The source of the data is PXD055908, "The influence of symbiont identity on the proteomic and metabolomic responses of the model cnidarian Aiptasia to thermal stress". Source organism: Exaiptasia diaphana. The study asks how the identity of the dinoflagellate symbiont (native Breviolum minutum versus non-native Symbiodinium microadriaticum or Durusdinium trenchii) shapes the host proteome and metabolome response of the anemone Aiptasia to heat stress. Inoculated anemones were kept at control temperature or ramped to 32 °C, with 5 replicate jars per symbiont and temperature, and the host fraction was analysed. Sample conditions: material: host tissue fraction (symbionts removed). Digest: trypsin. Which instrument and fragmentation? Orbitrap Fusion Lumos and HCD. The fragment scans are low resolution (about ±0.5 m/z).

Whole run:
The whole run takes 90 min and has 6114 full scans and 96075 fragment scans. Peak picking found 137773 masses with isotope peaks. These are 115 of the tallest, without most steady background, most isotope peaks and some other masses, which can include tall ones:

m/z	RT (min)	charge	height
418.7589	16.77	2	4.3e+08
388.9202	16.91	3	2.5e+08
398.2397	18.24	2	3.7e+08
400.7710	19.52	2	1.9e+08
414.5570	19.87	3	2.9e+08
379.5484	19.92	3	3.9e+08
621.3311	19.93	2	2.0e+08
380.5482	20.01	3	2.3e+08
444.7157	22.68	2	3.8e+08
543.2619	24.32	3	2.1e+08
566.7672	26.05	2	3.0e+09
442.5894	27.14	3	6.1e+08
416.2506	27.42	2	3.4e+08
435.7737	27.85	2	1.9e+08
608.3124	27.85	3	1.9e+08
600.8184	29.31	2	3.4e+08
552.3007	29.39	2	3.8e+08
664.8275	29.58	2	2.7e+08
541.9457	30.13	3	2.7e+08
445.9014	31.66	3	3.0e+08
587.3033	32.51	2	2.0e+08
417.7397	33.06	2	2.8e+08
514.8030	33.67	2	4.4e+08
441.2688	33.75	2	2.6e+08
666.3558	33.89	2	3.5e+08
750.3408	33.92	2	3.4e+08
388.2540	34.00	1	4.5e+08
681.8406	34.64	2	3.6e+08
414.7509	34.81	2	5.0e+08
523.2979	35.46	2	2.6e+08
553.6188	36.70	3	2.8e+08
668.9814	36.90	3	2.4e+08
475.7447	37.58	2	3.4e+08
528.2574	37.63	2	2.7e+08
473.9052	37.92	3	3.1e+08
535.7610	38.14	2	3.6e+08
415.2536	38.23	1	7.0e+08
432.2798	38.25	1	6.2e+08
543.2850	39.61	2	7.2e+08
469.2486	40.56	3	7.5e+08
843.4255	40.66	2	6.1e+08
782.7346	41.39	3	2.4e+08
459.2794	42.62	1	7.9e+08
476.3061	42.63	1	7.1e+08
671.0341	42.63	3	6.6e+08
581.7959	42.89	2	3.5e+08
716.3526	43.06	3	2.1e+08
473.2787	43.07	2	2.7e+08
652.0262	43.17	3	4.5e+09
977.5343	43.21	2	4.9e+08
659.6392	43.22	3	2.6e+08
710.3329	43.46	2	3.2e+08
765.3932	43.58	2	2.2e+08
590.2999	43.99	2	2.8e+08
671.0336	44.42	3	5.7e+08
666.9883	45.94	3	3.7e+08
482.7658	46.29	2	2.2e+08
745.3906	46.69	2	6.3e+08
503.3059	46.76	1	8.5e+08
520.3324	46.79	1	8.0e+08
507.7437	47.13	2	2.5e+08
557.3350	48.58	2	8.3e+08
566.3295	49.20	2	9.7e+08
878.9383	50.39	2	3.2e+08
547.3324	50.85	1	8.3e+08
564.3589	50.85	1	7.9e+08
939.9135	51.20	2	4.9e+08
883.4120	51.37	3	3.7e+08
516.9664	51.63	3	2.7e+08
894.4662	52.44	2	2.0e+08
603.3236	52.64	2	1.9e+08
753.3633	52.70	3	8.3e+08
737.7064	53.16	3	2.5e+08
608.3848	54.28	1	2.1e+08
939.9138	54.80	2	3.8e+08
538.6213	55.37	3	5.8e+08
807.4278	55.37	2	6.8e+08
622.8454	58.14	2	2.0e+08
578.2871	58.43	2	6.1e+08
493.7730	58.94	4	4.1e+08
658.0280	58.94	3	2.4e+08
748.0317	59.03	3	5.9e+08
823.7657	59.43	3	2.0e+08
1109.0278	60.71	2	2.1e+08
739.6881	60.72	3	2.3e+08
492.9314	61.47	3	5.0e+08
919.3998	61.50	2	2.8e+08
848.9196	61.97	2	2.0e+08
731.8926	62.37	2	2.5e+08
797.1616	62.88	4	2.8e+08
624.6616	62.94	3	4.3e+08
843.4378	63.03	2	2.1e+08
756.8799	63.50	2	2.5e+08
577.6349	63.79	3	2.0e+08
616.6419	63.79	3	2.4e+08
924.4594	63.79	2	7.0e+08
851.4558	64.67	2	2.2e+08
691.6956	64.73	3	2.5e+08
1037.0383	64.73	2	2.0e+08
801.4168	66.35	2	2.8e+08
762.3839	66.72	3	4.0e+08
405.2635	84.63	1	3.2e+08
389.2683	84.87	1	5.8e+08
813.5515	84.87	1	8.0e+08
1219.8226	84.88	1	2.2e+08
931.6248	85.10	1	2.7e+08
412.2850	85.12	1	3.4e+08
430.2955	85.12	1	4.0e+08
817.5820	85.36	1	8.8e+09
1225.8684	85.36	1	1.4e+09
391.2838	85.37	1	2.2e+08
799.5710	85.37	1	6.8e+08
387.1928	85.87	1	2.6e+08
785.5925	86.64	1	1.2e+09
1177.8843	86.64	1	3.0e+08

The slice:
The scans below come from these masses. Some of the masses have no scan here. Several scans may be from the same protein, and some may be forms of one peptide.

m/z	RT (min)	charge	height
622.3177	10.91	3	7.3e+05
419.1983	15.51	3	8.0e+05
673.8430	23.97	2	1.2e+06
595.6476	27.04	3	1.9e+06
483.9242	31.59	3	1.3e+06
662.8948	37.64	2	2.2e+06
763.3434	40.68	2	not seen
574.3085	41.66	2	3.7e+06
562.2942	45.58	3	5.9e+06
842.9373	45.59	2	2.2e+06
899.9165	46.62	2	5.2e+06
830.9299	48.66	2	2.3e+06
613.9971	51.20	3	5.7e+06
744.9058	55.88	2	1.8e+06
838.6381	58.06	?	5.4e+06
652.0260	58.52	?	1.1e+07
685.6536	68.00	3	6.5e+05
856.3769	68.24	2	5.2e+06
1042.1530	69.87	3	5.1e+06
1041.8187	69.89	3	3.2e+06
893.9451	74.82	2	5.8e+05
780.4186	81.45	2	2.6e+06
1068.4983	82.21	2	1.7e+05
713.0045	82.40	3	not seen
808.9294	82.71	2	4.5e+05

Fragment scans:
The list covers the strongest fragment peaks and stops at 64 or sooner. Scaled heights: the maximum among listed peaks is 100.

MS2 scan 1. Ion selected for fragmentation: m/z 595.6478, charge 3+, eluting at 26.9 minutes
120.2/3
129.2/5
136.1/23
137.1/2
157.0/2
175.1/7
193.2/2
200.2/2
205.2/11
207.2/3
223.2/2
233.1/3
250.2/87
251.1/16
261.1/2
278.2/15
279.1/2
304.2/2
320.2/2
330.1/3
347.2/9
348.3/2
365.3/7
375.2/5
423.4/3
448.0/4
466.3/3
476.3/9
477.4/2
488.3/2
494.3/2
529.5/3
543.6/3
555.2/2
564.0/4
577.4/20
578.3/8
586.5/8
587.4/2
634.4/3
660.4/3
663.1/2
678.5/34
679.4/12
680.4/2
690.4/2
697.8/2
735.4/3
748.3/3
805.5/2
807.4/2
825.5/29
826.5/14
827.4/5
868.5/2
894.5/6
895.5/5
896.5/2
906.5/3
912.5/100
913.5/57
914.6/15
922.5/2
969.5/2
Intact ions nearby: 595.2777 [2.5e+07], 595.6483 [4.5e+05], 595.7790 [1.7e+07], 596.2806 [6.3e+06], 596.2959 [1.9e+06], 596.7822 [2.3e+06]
Fragment ions: nothing assigned
Proposed sequence: no reliable match

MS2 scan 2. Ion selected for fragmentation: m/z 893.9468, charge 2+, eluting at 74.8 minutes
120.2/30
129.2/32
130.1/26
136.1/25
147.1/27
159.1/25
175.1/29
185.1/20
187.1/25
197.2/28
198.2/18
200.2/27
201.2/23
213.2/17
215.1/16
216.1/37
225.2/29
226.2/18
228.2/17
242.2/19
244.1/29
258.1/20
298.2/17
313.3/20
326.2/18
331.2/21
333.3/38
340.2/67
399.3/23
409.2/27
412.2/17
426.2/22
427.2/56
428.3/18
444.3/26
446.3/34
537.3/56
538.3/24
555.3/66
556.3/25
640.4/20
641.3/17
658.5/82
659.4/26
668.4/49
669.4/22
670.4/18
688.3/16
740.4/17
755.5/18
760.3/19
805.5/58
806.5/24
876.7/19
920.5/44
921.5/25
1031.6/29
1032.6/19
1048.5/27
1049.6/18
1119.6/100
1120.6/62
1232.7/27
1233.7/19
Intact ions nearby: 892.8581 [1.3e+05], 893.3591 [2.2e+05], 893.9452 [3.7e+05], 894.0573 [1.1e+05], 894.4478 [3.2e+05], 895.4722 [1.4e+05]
Fragment ions: 147.1 y1 +K; 333.3 y3 +SV; 446.3 y4 +L; 658.5 y6 +PD; 805.5 y7 +F; 920.5 y8 +D; 1048.5 y9 +Q; 1119.6 y10 +A; 1232.7 y11 +I; 225.2 b2 +[-17.0265]-QL; 340.2 b3 +D; 427.2 b4 +S; 555.3 b5 +Q; 668.4 b6 +I; 129.2 y1-H2O; 228.2 y2-H2O; 1031.6 y9-NH3; 409.2 b4-H2O; 537.3 b5-H2O; 197.2 a2; 399.3 a4; 640.4 a6 or y6-H2O; 120.2 imm. F; 428.3 b4 iso1; 556.3 b5 iso1; 659.4 y6 iso1; 669.4 b6 iso1; 806.5 y7 iso1; 921.5 y8 iso1; 1032.6 y9-NH3 iso1; 1049.6 y9 iso1; 1120.6 y10 iso1; 1233.7 y11 iso1
Proposed sequence: [-17.0265]-QLDSQIAQDFPDLSVK [confident, 99%]
From: LEM domain-containing protein 2 (A0A913XY24)

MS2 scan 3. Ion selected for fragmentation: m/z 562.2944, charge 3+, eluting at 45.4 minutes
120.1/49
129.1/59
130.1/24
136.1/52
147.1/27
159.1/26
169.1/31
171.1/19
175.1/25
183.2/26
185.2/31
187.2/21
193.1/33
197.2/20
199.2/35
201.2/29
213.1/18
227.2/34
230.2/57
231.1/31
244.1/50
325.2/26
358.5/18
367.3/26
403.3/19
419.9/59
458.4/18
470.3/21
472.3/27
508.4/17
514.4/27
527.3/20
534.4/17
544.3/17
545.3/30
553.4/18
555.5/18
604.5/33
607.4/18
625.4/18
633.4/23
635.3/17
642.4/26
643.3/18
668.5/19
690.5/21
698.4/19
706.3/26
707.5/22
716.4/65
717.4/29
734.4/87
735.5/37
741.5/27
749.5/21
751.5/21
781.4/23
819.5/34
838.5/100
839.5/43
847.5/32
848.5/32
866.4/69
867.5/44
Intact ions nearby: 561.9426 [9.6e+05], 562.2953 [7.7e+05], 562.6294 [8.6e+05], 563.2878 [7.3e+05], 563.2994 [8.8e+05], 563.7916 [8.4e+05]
Fragment ions: 147.1 y1 +K; 367.3 y3 +YG; 514.4 y4 +F; 642.4 y5 +Q; 741.5 y6 +V; 838.5 y7 +P; 419.9 y7 2+; 244.1 b2 +SR; 171.1 b3 2+ +P; 470.3 b4 +E; 633.4 b5 +Y; 734.4 b6 +T; 847.5 b7 +I; 129.1 y1-H2O; 187.2 y2-NH3; 625.4 y5-NH3; 716.4 b6-H2O; 120.1 imm. F; 136.1 imm. Y; 717.4 b6-H2O iso1; 735.5 b6 iso1; 839.5 y7 iso1
Proposed sequence: SRPEYTIPVQFYGK [confident, 99%]
From: Alpha-1,4 glucan phosphorylase (A0A913WUM0)

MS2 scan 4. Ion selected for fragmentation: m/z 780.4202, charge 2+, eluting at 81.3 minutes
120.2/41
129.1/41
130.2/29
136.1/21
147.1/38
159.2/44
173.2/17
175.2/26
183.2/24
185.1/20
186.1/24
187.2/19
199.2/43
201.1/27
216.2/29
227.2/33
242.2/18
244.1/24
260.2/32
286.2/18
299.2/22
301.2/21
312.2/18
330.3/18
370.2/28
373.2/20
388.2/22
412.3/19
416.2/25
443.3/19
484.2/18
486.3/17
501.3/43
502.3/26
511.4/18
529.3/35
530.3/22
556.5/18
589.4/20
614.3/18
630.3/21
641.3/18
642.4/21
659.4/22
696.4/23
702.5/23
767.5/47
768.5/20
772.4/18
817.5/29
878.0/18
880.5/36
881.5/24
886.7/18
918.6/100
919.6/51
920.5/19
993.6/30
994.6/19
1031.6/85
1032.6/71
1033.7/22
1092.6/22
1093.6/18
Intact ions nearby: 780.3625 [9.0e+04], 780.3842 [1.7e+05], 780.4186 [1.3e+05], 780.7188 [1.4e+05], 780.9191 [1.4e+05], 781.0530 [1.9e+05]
Fragment ions: 147.1 y1 +K; 260.2 y2 +I; 373.2 y3 +L; 502.3 y4 +E; 589.4 y5 +S; 702.5 y6 +L; 817.5 y7 +D; 918.6 y8 +T; 1031.6 y9 +I; 286.2 b3 +IGD; 529.3 b5 +GW; 642.4 b6 +I; 129.1 y1-H2O; 242.2 y2-H2O; 614.3 a6; 159.2 imm. W; 919.6 y8 iso1; 1032.6 y9 iso1
Proposed sequence: IGDGWITDLSELIK [confident, 99%]
From: Alpha-1,4 glucan phosphorylase (A0A913WUM0)

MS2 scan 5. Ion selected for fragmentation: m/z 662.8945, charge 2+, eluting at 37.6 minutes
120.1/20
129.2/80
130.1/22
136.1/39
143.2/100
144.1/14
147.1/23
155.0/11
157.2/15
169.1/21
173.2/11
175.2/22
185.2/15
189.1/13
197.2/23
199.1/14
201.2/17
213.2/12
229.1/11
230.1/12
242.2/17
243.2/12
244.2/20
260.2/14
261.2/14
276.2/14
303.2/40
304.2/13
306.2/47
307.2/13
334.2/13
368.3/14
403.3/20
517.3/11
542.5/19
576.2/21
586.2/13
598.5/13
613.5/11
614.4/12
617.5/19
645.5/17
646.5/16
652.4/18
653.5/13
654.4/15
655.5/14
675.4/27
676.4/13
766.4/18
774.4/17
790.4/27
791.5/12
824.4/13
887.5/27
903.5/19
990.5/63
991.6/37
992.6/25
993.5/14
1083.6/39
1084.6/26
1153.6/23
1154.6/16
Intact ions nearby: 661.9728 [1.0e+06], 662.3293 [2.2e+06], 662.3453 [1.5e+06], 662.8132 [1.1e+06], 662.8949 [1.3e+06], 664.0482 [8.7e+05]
Fragment ions: 147.1 y1 +K; 260.2 y2 +I; 645.5 y6; 774.4 y7 +E; 887.5 y8 +I; 1083.6 y10 +PV; 542.5 y10 2+; 242.2 b2 +KL; 129.2 y1-H2O; 1084.6 y10 iso1
Proposed sequence: KLPVIEGVNDIK [fairly confident, 90%]
From: Alpha-1,4 glucan phosphorylase (A0A913WUM0)

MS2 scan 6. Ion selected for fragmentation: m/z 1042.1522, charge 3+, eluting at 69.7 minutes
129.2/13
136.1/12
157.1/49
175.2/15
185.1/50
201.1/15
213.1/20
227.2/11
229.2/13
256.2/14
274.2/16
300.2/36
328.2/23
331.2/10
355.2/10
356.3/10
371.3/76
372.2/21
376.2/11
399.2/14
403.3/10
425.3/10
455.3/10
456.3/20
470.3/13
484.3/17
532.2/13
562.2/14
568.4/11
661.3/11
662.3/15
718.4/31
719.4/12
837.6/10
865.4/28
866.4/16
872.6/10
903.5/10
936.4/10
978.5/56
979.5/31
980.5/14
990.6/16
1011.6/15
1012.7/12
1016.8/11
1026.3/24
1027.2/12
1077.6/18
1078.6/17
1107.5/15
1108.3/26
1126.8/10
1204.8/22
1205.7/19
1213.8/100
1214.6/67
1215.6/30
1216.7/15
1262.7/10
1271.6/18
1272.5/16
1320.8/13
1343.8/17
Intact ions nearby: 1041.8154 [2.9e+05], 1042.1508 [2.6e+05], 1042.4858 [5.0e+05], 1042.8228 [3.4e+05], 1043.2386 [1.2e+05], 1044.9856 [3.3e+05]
Fragment ions: 175.2 y1 +R; 274.2 y2 +V; 403.3 y3 +E; 532.2 y4 +E; 661.3 y5 +E; 331.2 y5 2+; 718.4 y6 +G; 865.4 y7 +F; 978.5 y8 +L; 1077.6 y9 +V; 1214.6 y10 +H; 1343.8 y11 +E; 990.6 y16 2+; 1026.3 y17 2+ +A; 1107.5 y18 2+ +Y; 1213.8 y20 2+ +PD; 1320.8 y22 2+ +VD; 185.1 b2 +AI; 256.2 b3 +A; 371.3 b4 +D; 484.3 b5 +I; 1204.8 y20-H2O 2+; 157.1 a2 or y1-H2O; 136.1 imm. Y; 372.2 b4 iso1; 719.4 y6 iso1; 866.4 y7 iso1; 979.5 y8 iso1; 1215.6 y10 iso1
Proposed sequence: AIADIVDPDYANTEEYEHVLFGEEEVR isolated at M+1 [confident, 98%]
From: JmjC domain-containing protein (A0A913XAJ8)

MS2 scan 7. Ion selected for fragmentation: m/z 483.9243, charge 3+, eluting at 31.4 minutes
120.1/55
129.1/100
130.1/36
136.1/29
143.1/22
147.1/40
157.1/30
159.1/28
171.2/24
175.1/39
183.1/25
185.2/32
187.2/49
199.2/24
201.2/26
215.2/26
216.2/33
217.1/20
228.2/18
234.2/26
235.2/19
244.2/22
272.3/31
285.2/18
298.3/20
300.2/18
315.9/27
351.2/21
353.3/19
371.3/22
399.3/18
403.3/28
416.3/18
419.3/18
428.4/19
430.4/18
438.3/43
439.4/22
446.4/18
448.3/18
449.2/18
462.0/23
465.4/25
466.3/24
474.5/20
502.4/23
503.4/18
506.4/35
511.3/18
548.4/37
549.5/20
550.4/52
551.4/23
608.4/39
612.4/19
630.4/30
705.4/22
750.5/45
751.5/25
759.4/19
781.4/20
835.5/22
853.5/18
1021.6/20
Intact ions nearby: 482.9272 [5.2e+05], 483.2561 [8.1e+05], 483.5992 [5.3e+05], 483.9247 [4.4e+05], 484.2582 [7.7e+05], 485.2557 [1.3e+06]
Fragment ions: nothing assigned
Proposed sequence: no confident match

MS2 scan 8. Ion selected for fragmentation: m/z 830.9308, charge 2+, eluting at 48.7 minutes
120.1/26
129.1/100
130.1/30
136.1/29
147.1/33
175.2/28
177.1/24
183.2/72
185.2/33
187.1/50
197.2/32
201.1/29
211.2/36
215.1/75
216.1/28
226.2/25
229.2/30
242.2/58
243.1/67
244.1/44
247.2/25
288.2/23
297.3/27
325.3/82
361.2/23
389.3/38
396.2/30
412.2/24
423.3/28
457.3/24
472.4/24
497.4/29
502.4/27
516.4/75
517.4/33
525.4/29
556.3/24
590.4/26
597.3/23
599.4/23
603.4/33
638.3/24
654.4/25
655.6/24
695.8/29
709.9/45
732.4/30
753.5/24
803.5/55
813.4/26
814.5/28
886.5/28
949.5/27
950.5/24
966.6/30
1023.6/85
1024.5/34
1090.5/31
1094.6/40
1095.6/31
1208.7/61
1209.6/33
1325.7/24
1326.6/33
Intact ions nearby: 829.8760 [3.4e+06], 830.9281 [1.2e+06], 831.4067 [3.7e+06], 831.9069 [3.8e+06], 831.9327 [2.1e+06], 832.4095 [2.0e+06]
Fragment ions: 147.1 y1 +K; 389.3 y4 +NAG; 502.4 y5 +I; 603.4 y6 +T; 732.4 y7 +E; 803.5 y8 +A; 966.6 y9 +Y; 1023.6 y10 +G; 1094.6 y11 +A; 1208.7 y12 +N; 709.9 y14 2+ +PL; 243.1 b2 +EL; 638.3 b6; 129.1 y1-H2O; 949.5 y9-NH3; 226.2 b2-NH3; 215.1 a2; 136.1 imm. Y; 1024.5 y10 iso1; 1095.6 y11 iso1; 1209.6 y12 iso1
Proposed sequence: ELPLNAGYAETINAGK [confident, 99%]
From: PPM-type phosphatase domain-containing protein (A0A913XBN3)

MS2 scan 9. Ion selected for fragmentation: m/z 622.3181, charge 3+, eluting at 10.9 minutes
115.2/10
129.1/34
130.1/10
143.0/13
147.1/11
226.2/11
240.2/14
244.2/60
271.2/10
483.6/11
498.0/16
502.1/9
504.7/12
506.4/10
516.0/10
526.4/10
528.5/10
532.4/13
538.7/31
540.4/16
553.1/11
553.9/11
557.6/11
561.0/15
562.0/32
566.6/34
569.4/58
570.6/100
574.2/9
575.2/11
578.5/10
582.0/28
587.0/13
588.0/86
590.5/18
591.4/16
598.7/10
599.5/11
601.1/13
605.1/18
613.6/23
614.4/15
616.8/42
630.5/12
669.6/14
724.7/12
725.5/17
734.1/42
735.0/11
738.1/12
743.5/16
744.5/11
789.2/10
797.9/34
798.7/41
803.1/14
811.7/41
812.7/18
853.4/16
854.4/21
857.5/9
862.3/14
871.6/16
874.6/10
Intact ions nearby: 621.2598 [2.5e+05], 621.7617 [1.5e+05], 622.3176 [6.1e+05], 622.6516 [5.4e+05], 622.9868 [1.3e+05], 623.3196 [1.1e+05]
Fragment ions: 147.1 y1 +K; 244.2 y2 +P; 502.1 y4 +EE; 630.5 y5 +K; 743.5 y6 +I; 871.6 y7 +Q; 540.4 y9 2+ +AH; 605.1 y10 2+ +E; 669.6 y11 2+ +E; 734.1 y12 2+ +E; 797.9 y13 2+ +K; 862.3 y14 2+ +Q; 143.0 b2 +AA; 271.2 b3 +Q; 857.5 b8; 498.0 b9 2+ +H; 562.0 b10 2+ +Q; 811.7 b14 2+; 129.1 y1-H2O; 226.2 y2-H2O; 115.2 a2
Proposed sequence: AAQKEEEAHQIKEEPK [confident, 99%]
From: peptidylprolyl isomerase (A0A913XFT1)

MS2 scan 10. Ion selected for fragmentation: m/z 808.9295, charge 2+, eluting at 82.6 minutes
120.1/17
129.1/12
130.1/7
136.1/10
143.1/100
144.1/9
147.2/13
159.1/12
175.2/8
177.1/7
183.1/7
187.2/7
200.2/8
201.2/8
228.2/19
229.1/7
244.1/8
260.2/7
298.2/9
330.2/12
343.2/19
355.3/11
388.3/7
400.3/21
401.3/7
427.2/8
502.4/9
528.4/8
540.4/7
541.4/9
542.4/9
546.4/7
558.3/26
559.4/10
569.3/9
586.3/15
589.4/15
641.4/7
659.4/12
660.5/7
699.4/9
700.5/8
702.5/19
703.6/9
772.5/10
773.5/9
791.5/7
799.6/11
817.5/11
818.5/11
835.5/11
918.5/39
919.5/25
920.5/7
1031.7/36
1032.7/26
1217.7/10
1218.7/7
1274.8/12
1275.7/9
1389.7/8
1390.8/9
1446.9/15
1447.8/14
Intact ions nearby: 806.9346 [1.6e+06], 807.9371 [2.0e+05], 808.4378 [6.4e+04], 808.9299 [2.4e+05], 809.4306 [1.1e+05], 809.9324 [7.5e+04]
Against scan 4, the neutral mass is about 57.02 Da heavier. The peaks in common include scan 4's y1, y2, y4, y5, y6, y7, y8 and y9. Shifted by that mass: that scan's b3 to 343.2, b5 to 586.3, b6 to 699.4.
Fragment ions: 147.2 y1 +K; 260.2 y2 +I; 502.4 y4 +EL; 589.4 y5 +S; 702.5 y6 +L; 817.5 y7 +D; 918.5 y8 +T; 1031.7 y9 +I; 1217.7 y10 +W; 1274.8 y11 +G; 1389.7 y12 +D; 1446.9 y13 +G; 228.2 b2 +[+57.0215]-IG; 343.2 b3 +D; 400.3 b4 +G; 586.3 b5 +W; 699.4 b6 +I; 129.1 y1-H2O; 355.3 y3-H2O; 799.6 y7-H2O; 569.3 b5-NH3; 143.1 a1; 200.2 a2; 558.3 a5; 772.5 a7; 159.1 imm. W; 401.3 b4 iso1; 703.6 y6 iso1; 919.5 y8 iso1; 1032.7 y9 iso1; 1218.7 y10 iso1; 1275.7 y11 iso1; 1390.8 y12 iso1; 1447.8 y13 iso1
Proposed sequence: [+57.0215]-IGDGWITDLSELIK [fairly confident, 85%]
From: Alpha-1,4 glucan phosphorylase (A0A913WUM0)

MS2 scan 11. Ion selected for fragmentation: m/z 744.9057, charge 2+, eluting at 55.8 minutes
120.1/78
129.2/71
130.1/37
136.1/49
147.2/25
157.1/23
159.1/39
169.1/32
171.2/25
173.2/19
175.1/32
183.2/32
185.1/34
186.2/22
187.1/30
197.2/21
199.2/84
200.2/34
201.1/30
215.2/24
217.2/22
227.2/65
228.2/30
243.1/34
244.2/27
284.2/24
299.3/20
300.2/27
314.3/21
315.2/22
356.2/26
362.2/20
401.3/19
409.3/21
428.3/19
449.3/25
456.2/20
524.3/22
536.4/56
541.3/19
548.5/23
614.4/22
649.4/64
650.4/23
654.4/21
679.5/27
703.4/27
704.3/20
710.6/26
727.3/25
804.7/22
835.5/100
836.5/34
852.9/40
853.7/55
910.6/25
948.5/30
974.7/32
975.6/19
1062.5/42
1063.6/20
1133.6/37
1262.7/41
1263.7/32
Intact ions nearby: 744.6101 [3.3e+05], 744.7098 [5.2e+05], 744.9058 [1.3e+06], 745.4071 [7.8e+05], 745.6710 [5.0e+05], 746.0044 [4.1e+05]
Fragment ions: 147.2 y1 +K; 362.2 y4 +GGT; 449.3 y5 +S; 536.4 y6 +S; 649.4 y7 +L; 835.5 y8 +W; 948.5 y9 +L; 1062.5 y10 +N; 1133.6 y11 +A; 1262.7 y12 +E; 227.2 b2 +IL; 356.2 b3 +E; 541.3 b5 +AN; 654.4 b6 +L; 129.2 y1-H2O; 409.3 b4-H2O; 524.3 b5-NH3; 199.2 a2; 159.1 imm. W; 650.4 y7 iso1; 836.5 y8 iso1; 1063.6 y10 iso1; 1263.7 y12 iso1
Proposed sequence: ILEANLWLSSGGTK [confident, 99%]
From: JmjC domain-containing protein (A0A913XAJ8)

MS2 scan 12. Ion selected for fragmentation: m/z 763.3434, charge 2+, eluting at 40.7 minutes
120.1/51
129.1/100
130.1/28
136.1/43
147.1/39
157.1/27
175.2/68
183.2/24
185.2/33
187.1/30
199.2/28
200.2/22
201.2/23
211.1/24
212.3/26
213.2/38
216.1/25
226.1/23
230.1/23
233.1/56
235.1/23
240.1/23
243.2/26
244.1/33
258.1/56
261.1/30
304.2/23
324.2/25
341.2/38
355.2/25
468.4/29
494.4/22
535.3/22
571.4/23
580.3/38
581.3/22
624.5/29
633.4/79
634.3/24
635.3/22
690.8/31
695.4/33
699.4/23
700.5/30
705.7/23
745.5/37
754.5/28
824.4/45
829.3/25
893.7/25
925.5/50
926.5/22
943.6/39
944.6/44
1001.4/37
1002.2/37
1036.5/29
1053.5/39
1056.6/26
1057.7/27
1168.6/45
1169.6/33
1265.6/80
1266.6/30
Fragment ions: 175.2 y1 +R; 304.2 y2 +E; 580.3 y4 +FE; 695.4 y5 +D; 824.4 y6 +E; 925.5 y7 +T; 1053.5 y8 +Q; 1168.6 y9 +D; 1265.6 y10 +P; 633.4 y10 2+; 261.1 b2 +FI; 1036.5 y8-NH3; 624.5 y10-H2O 2+; 243.2 b2-H2O; 233.1 a2; 754.5 prec-H2O 2+; 926.5 y7 iso1; 1169.6 y9 iso1; 1266.6 y10 iso1
Proposed sequence: FIPDQTEDFEER [confident, 99%]
From: protein-tyrosine-phosphatase (A0A913YBD9)

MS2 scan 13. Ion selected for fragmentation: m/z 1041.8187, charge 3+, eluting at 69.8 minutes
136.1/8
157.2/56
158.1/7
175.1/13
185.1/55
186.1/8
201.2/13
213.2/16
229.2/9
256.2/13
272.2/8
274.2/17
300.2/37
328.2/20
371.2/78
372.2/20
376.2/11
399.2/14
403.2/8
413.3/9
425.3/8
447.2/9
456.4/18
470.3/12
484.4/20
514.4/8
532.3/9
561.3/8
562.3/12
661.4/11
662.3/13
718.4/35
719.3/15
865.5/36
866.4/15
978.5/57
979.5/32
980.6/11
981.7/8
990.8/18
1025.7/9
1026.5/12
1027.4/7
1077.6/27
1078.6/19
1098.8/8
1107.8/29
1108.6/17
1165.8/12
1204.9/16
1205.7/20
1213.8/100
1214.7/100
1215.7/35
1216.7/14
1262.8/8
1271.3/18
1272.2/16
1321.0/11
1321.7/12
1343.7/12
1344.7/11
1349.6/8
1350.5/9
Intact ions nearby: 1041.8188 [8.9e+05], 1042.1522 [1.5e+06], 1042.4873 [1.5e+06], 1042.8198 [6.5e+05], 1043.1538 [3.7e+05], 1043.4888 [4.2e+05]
Fragment ions: 175.1 y1 +R; 274.2 y2 +V; 403.2 y3 +E; 532.3 y4 +E; 661.4 y5 +E; 718.4 y6 +G; 865.5 y7 +F; 978.5 y8 +L; 1077.6 y9 +V; 1214.7 y10 +H; 1343.7 y11 +E; 990.8 y16 2+; 1107.8 y18 2+ +YA; 1213.8 y20 2+ +PD; 1271.3 y21 2+ +D; 1321.0 y22 2+ +V; 185.1 b2 +AI; 256.2 b3 +A; 371.2 b4 +D; 484.4 b5 +I; 514.4 y4-H2O; 1098.8 y18-H2O 2+; 456.4 a5; 157.2 a2 or y1-H2O; 136.1 imm. Y; 372.2 b4 iso1; 719.3 y6 iso1; 866.4 y7 iso1; 979.5 y8 iso1; 1078.6 y9 iso1; 1215.7 y10 iso1; 1344.7 y11 iso1
Proposed sequence: AIADIVDPDYANTEEYEHVLFGEEEVR [confident, 99%]
From: JmjC domain-containing protein (A0A913XAJ8)

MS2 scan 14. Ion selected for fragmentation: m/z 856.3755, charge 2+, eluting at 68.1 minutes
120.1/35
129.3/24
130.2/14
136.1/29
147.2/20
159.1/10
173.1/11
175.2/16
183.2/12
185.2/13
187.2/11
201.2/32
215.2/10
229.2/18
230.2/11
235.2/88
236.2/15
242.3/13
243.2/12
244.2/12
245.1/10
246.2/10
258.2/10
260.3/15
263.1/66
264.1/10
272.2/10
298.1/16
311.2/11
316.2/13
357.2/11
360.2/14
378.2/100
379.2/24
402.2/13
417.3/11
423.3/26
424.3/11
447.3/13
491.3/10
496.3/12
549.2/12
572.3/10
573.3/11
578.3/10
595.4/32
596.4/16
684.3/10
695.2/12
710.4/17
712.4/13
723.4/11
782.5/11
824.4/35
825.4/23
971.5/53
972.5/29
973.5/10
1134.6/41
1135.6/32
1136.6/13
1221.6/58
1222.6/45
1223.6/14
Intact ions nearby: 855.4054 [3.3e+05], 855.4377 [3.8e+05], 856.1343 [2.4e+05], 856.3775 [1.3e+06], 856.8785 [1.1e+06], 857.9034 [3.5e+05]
Fragment ions: 147.2 y1 +K; 260.3 y2 +I; 423.3 y3 +Y; 595.4 y5 +GD; 710.4 y6 +D; 824.4 y7 +N; 971.5 y8 +F; 1134.6 y9 +Y; 1221.6 y10 +S; 263.1 b2 +DF; 378.2 b3 +D; 491.3 b4 +L; 578.3 b5 +S; 242.3 y2-H2O; 360.2 b3-H2O; 235.2 a2; 120.1 imm. F; 136.1 imm. Y; 379.2 b3 iso1; 596.4 y5 iso1; 825.4 y7 iso1; 972.5 y8 iso1; 1135.6 y9 iso1; 1222.6 y10 iso1
Proposed sequence: DFDLSYFNDGDYIK [confident, 99%]
From: Alpha-1,4 glucan phosphorylase (A0A913WUM0)

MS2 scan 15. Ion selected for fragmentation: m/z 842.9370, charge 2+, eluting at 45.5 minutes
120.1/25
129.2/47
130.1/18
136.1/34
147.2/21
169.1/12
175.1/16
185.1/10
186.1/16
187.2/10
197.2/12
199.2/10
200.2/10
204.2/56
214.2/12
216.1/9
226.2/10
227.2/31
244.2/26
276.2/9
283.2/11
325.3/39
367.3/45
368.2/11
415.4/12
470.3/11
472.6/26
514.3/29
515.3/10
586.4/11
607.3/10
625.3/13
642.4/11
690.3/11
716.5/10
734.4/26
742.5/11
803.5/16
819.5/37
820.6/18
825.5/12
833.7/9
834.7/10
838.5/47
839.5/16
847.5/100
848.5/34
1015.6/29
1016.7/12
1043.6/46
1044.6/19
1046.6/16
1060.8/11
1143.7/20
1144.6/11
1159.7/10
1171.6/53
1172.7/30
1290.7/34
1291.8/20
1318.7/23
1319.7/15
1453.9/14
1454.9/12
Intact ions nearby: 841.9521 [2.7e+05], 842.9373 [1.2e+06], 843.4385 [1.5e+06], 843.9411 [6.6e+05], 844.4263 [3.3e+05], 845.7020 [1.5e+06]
Same neutral mass as scan 3, at another charge and at about the same time. The peaks in common include scan 3's b4, b6, b7, y1, y3, y4, y5 and y7.
Fragment ions: 147.2 y1 +K; 204.2 y2 +G; 367.3 y3 +Y; 514.3 y4 +F; 642.4 y5 +Q; 838.5 y7 +PV; 244.2 b2 +SR; 470.3 b4 +PE; 734.4 b6 +YT; 847.5 b7 +I; 1043.6 b9 +PV; 1171.6 b10 +Q; 586.4 b10 2+; 1318.7 b11 +F; 129.2 y1-H2O; 186.1 y2-H2O; 625.3 y5-NH3; 226.2 b2-H2O; 227.2 b2-NH3; 216.1 a2; 1015.6 a9; 1143.7 a10; 120.1 imm. F; 136.1 imm. Y; 368.2 y3 iso1; 515.3 y4 iso1; 839.5 y7 iso1; 848.5 b7 iso1; 1044.6 b9 iso1; 1172.7 b10 iso1; 1319.7 b11 iso1
Proposed sequence: SRPEYTIPVQFYGK [confident, 99%]
From: Alpha-1,4 glucan phosphorylase (A0A913WUM0)

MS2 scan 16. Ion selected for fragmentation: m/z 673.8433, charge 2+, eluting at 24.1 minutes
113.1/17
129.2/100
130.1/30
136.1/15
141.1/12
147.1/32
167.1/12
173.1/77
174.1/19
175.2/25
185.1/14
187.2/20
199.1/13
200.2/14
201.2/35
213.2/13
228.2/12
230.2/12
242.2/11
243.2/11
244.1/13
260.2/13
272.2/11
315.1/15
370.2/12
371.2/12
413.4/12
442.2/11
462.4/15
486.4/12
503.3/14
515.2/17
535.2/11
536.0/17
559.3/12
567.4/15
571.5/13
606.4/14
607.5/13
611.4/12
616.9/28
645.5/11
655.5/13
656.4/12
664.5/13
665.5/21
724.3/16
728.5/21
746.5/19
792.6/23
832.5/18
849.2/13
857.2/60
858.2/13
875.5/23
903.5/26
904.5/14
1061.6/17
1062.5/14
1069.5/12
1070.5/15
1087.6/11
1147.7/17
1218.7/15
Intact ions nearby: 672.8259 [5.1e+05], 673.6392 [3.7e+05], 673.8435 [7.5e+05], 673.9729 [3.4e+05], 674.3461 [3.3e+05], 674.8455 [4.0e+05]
Fragment ions: 147.1 y1 +K; 260.2 y2 +L; 503.3 y4 +DQ; 832.5 y7 +SLE; 903.5 y8 +A; 1147.7 y10 +DE; 1218.7 y11 +A; 200.2 b2 +KA; 315.1 b3 +D; 515.2 b5 +EA; 1087.6 b10; 129.2 y1-H2O; 242.2 y2-H2O; 370.2 y3-H2O; 1069.5 b10-H2O; 1070.5 b10-NH3; 904.5 y8 iso1
Proposed sequence: KADEASLEDQLK [confident, 99%]
From: peptidylprolyl isomerase (A0A913XFT1)

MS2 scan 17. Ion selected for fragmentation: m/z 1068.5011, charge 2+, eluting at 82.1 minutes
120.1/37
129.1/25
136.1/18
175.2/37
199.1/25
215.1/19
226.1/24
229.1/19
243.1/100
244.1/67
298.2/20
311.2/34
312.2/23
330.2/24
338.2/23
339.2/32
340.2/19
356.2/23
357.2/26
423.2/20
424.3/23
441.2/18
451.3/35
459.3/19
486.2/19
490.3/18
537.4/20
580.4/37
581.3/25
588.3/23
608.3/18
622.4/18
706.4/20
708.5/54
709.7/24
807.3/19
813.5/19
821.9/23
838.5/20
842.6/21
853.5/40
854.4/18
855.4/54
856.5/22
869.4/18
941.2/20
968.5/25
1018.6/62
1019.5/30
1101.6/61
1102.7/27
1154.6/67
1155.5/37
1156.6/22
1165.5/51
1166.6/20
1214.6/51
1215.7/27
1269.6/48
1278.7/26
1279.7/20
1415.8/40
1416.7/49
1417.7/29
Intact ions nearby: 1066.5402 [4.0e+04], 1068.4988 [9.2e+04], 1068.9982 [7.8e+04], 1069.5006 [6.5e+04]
Fragment ions: 175.2 y1 +R; 338.2 y2 +Y; 451.3 y3 +L; 580.4 y4 +E; 708.5 y5 +Q; 855.4 y6 +F; 1018.6 y7 +Y; 1165.5 y8 +M[+15.9949]; 1278.7 y9 +L; 357.2 b3 +ENL; 486.2 b4 +E; 838.5 y6-NH3; 226.1 b2-H2O; 339.2 b3-H2O; 120.1 imm. F; 136.1 imm. Y; 856.5 y6 iso1; 1019.5 y7 iso1; 1166.6 y8 iso1; 1279.7 y9 iso1
Proposed sequence: ENLESGDLLM[+15.9949]YFQELYR [confident, 99%]
From: protein-tyrosine-phosphatase (A0A913YBD9)

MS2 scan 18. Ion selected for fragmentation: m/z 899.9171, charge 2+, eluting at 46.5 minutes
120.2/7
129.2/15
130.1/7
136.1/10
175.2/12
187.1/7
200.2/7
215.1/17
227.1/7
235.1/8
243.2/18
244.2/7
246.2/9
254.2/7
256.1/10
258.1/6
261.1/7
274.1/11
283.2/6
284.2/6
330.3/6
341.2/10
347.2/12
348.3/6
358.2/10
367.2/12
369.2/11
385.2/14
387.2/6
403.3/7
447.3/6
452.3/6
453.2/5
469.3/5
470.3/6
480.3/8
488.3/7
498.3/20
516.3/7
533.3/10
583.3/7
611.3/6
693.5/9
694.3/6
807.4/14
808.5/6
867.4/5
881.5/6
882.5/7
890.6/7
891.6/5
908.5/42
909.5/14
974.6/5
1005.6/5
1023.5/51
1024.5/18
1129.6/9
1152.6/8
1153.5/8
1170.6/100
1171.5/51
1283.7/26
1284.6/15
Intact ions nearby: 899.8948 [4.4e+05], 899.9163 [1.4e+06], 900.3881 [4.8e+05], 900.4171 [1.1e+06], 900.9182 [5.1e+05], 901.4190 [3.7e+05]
Fragment ions: 175.2 y1 +R; 246.2 y2 +A; 347.2 y3 +T; 533.3 y5 +SV; 693.5 y6 +C[+57.0215]; 807.4 y7 +N; 908.5 y8 +T; 1023.5 y9 +D; 1170.6 y10 +F; 1283.7 y11 +I; 243.2 b2 +LE; 358.2 b3 +D; 516.3 b5 +GT; 890.6 y8-H2O; 1005.6 y9-H2O; 1152.6 y10-H2O; 341.2 b3-NH3; 498.3 b5-H2O; 611.3 b6-H2O; 974.6 b9-H2O; 215.1 a2; 387.2 a4; 488.3 a5; 120.2 imm. F; 808.5 y7 iso1; 909.5 y8 iso1; 1024.5 y9 iso1; 1171.5 y10 iso1; 1284.6 y11 iso1
Proposed sequence: LEDGTIFDTNC[+57.0215]SVTAR [confident, 99%]
From: peptidylprolyl isomerase (A0A913XFT1)

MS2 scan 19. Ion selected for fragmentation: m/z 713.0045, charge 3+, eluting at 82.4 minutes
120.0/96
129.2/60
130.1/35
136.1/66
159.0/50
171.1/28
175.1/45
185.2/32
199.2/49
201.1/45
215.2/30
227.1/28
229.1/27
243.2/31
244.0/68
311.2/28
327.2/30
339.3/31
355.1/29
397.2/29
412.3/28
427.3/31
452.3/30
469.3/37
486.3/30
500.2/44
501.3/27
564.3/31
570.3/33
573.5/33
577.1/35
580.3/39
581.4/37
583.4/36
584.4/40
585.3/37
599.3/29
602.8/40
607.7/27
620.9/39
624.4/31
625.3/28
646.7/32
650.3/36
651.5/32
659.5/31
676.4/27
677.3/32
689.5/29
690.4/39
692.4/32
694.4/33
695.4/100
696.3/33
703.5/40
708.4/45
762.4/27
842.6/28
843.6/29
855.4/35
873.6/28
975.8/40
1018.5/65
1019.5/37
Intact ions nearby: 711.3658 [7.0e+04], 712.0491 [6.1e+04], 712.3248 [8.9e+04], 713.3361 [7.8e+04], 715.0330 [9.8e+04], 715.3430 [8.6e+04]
Fragment ions: 175.1 y1 +R; 580.3 y4 +ELY; 708.4 y5 +Q; 355.1 y5 2+; 855.4 y6 +F; 1018.5 y7 +Y; 583.4 y8 2+ +M[+15.9949]; 244.0 b2 +EN; 486.3 b4 +LE; 843.6 b14 2+; 227.1 b2-NH3; 120.0 imm. F; 136.1 imm. Y; 1019.5 y7 iso1
Proposed sequence: ENLESGDLLM[+15.9949]YFQELYR isolated at M+1 [confident, 99%]
From: protein-tyrosine-phosphatase (A0A913YBD9)

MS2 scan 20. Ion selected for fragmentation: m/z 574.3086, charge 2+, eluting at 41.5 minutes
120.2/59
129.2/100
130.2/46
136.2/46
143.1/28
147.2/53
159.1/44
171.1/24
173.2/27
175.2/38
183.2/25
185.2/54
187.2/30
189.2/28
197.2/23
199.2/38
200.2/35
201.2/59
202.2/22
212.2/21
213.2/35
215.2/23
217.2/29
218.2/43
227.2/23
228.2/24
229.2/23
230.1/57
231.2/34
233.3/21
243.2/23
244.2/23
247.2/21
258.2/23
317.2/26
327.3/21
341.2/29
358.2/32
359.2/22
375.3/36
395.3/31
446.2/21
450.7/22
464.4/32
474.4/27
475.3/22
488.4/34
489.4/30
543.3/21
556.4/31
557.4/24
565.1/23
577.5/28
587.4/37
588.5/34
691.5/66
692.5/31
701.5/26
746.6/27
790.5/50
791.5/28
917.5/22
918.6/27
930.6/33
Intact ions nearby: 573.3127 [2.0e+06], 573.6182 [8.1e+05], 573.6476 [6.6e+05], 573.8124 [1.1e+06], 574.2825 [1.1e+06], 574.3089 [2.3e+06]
Fragment ions: 147.2 y1 +K; 218.2 y2 +A; 317.2 y3 +V; 464.4 y4 +F; 577.5 y5 +L; 691.5 y6 +N; 790.5 y7 +V; 918.6 y8 +Q; 230.1 b2 +DN; 358.2 b3 +Q; 930.6 b8; 129.2 y1-H2O; 212.2 b2-H2O; 341.2 b3-NH3; 543.3 a5; 120.2 imm. F; 692.5 y6 iso1; 791.5 y7 iso1
Proposed sequence: DNQVNLFVAK [confident, 99%]
From: Stimulator of interferon genes protein (A0A913XF24)

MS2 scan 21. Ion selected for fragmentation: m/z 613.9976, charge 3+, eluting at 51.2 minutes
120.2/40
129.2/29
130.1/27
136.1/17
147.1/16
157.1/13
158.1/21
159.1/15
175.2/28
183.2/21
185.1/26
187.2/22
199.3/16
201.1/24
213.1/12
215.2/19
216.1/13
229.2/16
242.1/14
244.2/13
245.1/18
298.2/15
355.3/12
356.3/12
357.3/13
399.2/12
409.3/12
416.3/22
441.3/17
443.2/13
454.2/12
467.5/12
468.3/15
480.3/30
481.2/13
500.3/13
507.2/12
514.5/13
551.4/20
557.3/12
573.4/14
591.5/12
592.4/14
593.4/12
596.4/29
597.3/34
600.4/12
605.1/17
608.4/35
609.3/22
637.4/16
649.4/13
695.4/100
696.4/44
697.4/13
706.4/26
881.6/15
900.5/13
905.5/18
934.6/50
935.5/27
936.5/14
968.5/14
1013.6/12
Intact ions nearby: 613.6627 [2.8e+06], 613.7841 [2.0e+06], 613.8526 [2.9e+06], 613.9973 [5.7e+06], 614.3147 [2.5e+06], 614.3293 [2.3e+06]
Fragment ions: 175.2 y1 +R; 409.3 y3 +AY; 480.3 y4 +A; 551.4 y5 +A; 608.4 y6 +G; 695.4 y7 +S; 905.5 y9 +PI; 229.2 b2 +VE; 592.4 b5 +ILH; 706.4 b6 +N; 934.6 b8 +ID; 157.1 y1-H2O; 1013.6 b9-H2O; 201.1 a2; 136.1 imm. Y; 481.2 y4 iso1; 696.4 y7 iso1; 935.5 b8 iso1
Proposed sequence: VEILHNIDPISGAAAYR isolated at M+1 [confident, 99%]
From: Sulfatase N-terminal domain-containing protein (A0A913XM54)

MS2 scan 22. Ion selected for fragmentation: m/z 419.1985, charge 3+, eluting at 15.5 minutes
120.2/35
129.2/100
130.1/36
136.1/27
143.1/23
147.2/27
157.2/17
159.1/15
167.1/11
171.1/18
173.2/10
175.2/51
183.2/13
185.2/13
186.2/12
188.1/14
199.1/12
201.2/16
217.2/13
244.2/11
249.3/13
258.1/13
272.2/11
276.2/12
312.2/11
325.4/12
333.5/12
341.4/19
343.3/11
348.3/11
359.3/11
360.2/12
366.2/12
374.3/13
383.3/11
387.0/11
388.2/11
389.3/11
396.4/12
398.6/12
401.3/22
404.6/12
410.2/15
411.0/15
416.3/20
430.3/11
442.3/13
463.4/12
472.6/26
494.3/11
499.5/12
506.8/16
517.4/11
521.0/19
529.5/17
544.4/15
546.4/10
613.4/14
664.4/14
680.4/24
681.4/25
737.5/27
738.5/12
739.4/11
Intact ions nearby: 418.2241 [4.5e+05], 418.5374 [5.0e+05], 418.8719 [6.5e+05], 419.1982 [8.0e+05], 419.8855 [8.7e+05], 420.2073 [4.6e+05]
Fragment ions: 175.2 y1 +R; 272.2 y2 +P; 359.3 y3 +S; 430.3 y4 +A; 544.4 y5 +N; 681.4 y6 +H; 341.4 y6 2+; 472.6 y8 2+ +FD; 521.0 y9 2+ +P; 442.3 b4-H2O; 188.1 a2; 120.2 imm. F
Proposed sequence: NTPFDHNASPR [confident, 99%]
From: Sulfatase N-terminal domain-containing protein (A0A913XM54)

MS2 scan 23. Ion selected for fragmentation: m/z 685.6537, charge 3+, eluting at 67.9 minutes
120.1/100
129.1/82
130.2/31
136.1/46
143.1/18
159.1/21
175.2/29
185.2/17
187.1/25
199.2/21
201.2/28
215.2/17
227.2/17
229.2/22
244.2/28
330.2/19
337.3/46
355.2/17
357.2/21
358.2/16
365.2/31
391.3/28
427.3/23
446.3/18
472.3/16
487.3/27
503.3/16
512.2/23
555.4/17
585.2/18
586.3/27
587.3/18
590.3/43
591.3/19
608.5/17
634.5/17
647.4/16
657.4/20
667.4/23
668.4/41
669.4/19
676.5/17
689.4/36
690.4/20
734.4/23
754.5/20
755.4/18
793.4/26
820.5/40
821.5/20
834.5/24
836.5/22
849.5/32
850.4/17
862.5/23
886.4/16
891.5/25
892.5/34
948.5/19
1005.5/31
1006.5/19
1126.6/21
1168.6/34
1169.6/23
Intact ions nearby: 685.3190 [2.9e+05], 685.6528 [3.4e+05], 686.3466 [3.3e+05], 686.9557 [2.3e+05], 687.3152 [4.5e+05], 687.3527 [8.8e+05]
Fragment ions: 175.2 y1 +R; 427.3 y3 +HD; 590.3 y4 +Y; 689.4 y5 +V; 820.5 y6 +M; 891.5 y7 +A; 446.3 y7 2+; 1005.5 y8 +N; 503.3 y8 2+; 1168.6 y9 +Y; 836.5 y13 2+; 227.2 b2 +EP; 886.4 b8; 365.2 b4-H2O; 512.2 b5-H2O; 199.2 a2; 355.2 a4; 120.1 imm. F; 136.1 imm. Y; 591.3 y4 iso1; 690.4 y5 iso1; 821.5 y6 iso1; 1006.5 y8 iso1; 1169.6 y9 iso1
Proposed sequence: EPGVFQDIYNAMVYHDR isolated at M+1 [confident, 99%]
From: Alpha-1,4 glucan phosphorylase (A0A913WUM0)

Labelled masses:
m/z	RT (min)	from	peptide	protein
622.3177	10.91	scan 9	AAQKEEEAHQIKEEPK	peptidylprolyl isomerase (A0A913XFT1)
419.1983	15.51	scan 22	NTPFDHNASPR	Sulfatase N-terminal domain-containing protein (A0A913XM54)
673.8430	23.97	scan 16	KADEASLEDQLK	peptidylprolyl isomerase (A0A913XFT1)
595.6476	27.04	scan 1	unassigned	-
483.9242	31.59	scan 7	unassigned	-
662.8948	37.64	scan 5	KLPVIEGVNDIK	Alpha-1,4 glucan phosphorylase (A0A913WUM0)
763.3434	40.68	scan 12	FIPDQTEDFEER	protein-tyrosine-phosphatase (A0A913YBD9)
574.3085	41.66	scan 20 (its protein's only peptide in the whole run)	DNQVNLFVAK	Stimulator of interferon genes protein (A0A913XF24) (rests on one peptide)
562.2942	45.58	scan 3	SRPEYTIPVQFYGK	Alpha-1,4 glucan phosphorylase (A0A913WUM0)
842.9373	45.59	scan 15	SRPEYTIPVQFYGK	Alpha-1,4 glucan phosphorylase (A0A913WUM0)
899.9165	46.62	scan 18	LEDGTIFDTNC[+57.0215]SVTAR	peptidylprolyl isomerase (A0A913XFT1)
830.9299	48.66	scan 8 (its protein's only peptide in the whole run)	ELPLNAGYAETINAGK	PPM-type phosphatase domain-containing protein (A0A913XBN3) (rests on one peptide)
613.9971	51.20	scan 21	VEILHNIDPISGAAAYR isolated at M+1	Sulfatase N-terminal domain-containing protein (A0A913XM54)
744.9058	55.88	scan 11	ILEANLWLSSGGTK	JmjC domain-containing protein (A0A913XAJ8)
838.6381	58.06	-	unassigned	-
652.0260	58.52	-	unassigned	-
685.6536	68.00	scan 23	EPGVFQDIYNAMVYHDR isolated at M+1	Alpha-1,4 glucan phosphorylase (A0A913WUM0)
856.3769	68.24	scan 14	DFDLSYFNDGDYIK	Alpha-1,4 glucan phosphorylase (A0A913WUM0)
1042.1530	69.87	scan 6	AIADIVDPDYANTEEYEHVLFGEEEVR isolated at M+1	JmjC domain-containing protein (A0A913XAJ8)
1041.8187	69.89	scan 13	AIADIVDPDYANTEEYEHVLFGEEEVR	JmjC domain-containing protein (A0A913XAJ8)
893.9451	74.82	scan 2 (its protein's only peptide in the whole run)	[-17.0265]-QLDSQIAQDFPDLSVK	LEM domain-containing protein 2 (A0A913XY24) (rests on one peptide)
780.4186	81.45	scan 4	IGDGWITDLSELIK	Alpha-1,4 glucan phosphorylase (A0A913WUM0)
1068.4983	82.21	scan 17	ENLESGDLLM[+15.9949]YFQELYR	protein-tyrosine-phosphatase (A0A913YBD9)
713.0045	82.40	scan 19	ENLESGDLLM[+15.9949]YFQELYR isolated at M+1	protein-tyrosine-phosphatase (A0A913YBD9)
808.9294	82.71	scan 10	[+57.0215]-IGDGWITDLSELIK	Alpha-1,4 glucan phosphorylase (A0A913WUM0)

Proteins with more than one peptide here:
- Scans 3, 4, 5, 10, 14, 15 and 23: 5 peptides of Alpha-1,4 glucan phosphorylase (A0A913WUM0). These scans cover residues 19-30, 195-208, 255-268, 511-524 and 758-774 of its 846 residues.
- Scans 6, 11 and 13: 2 peptides of JmjC domain-containing protein (A0A913XAJ8). These scans cover residues 160-173 and 391-417 of its 523 residues.
- Scans 9, 16 and 18: 3 peptides of peptidylprolyl isomerase (A0A913XFT1). These scans cover residues 74-85, 104-119 and 148-163 of its 236 residues.
- Scans 12, 17 and 19: 2 peptides of protein-tyrosine-phosphatase (A0A913YBD9). These scans cover residues 181-192 and 620-636 of its 897 residues.
- Scans 21 and 22: 2 peptides of Sulfatase N-terminal domain-containing protein (A0A913XM54). These scans cover residues 365-381 and 481-491 of its 501 residues.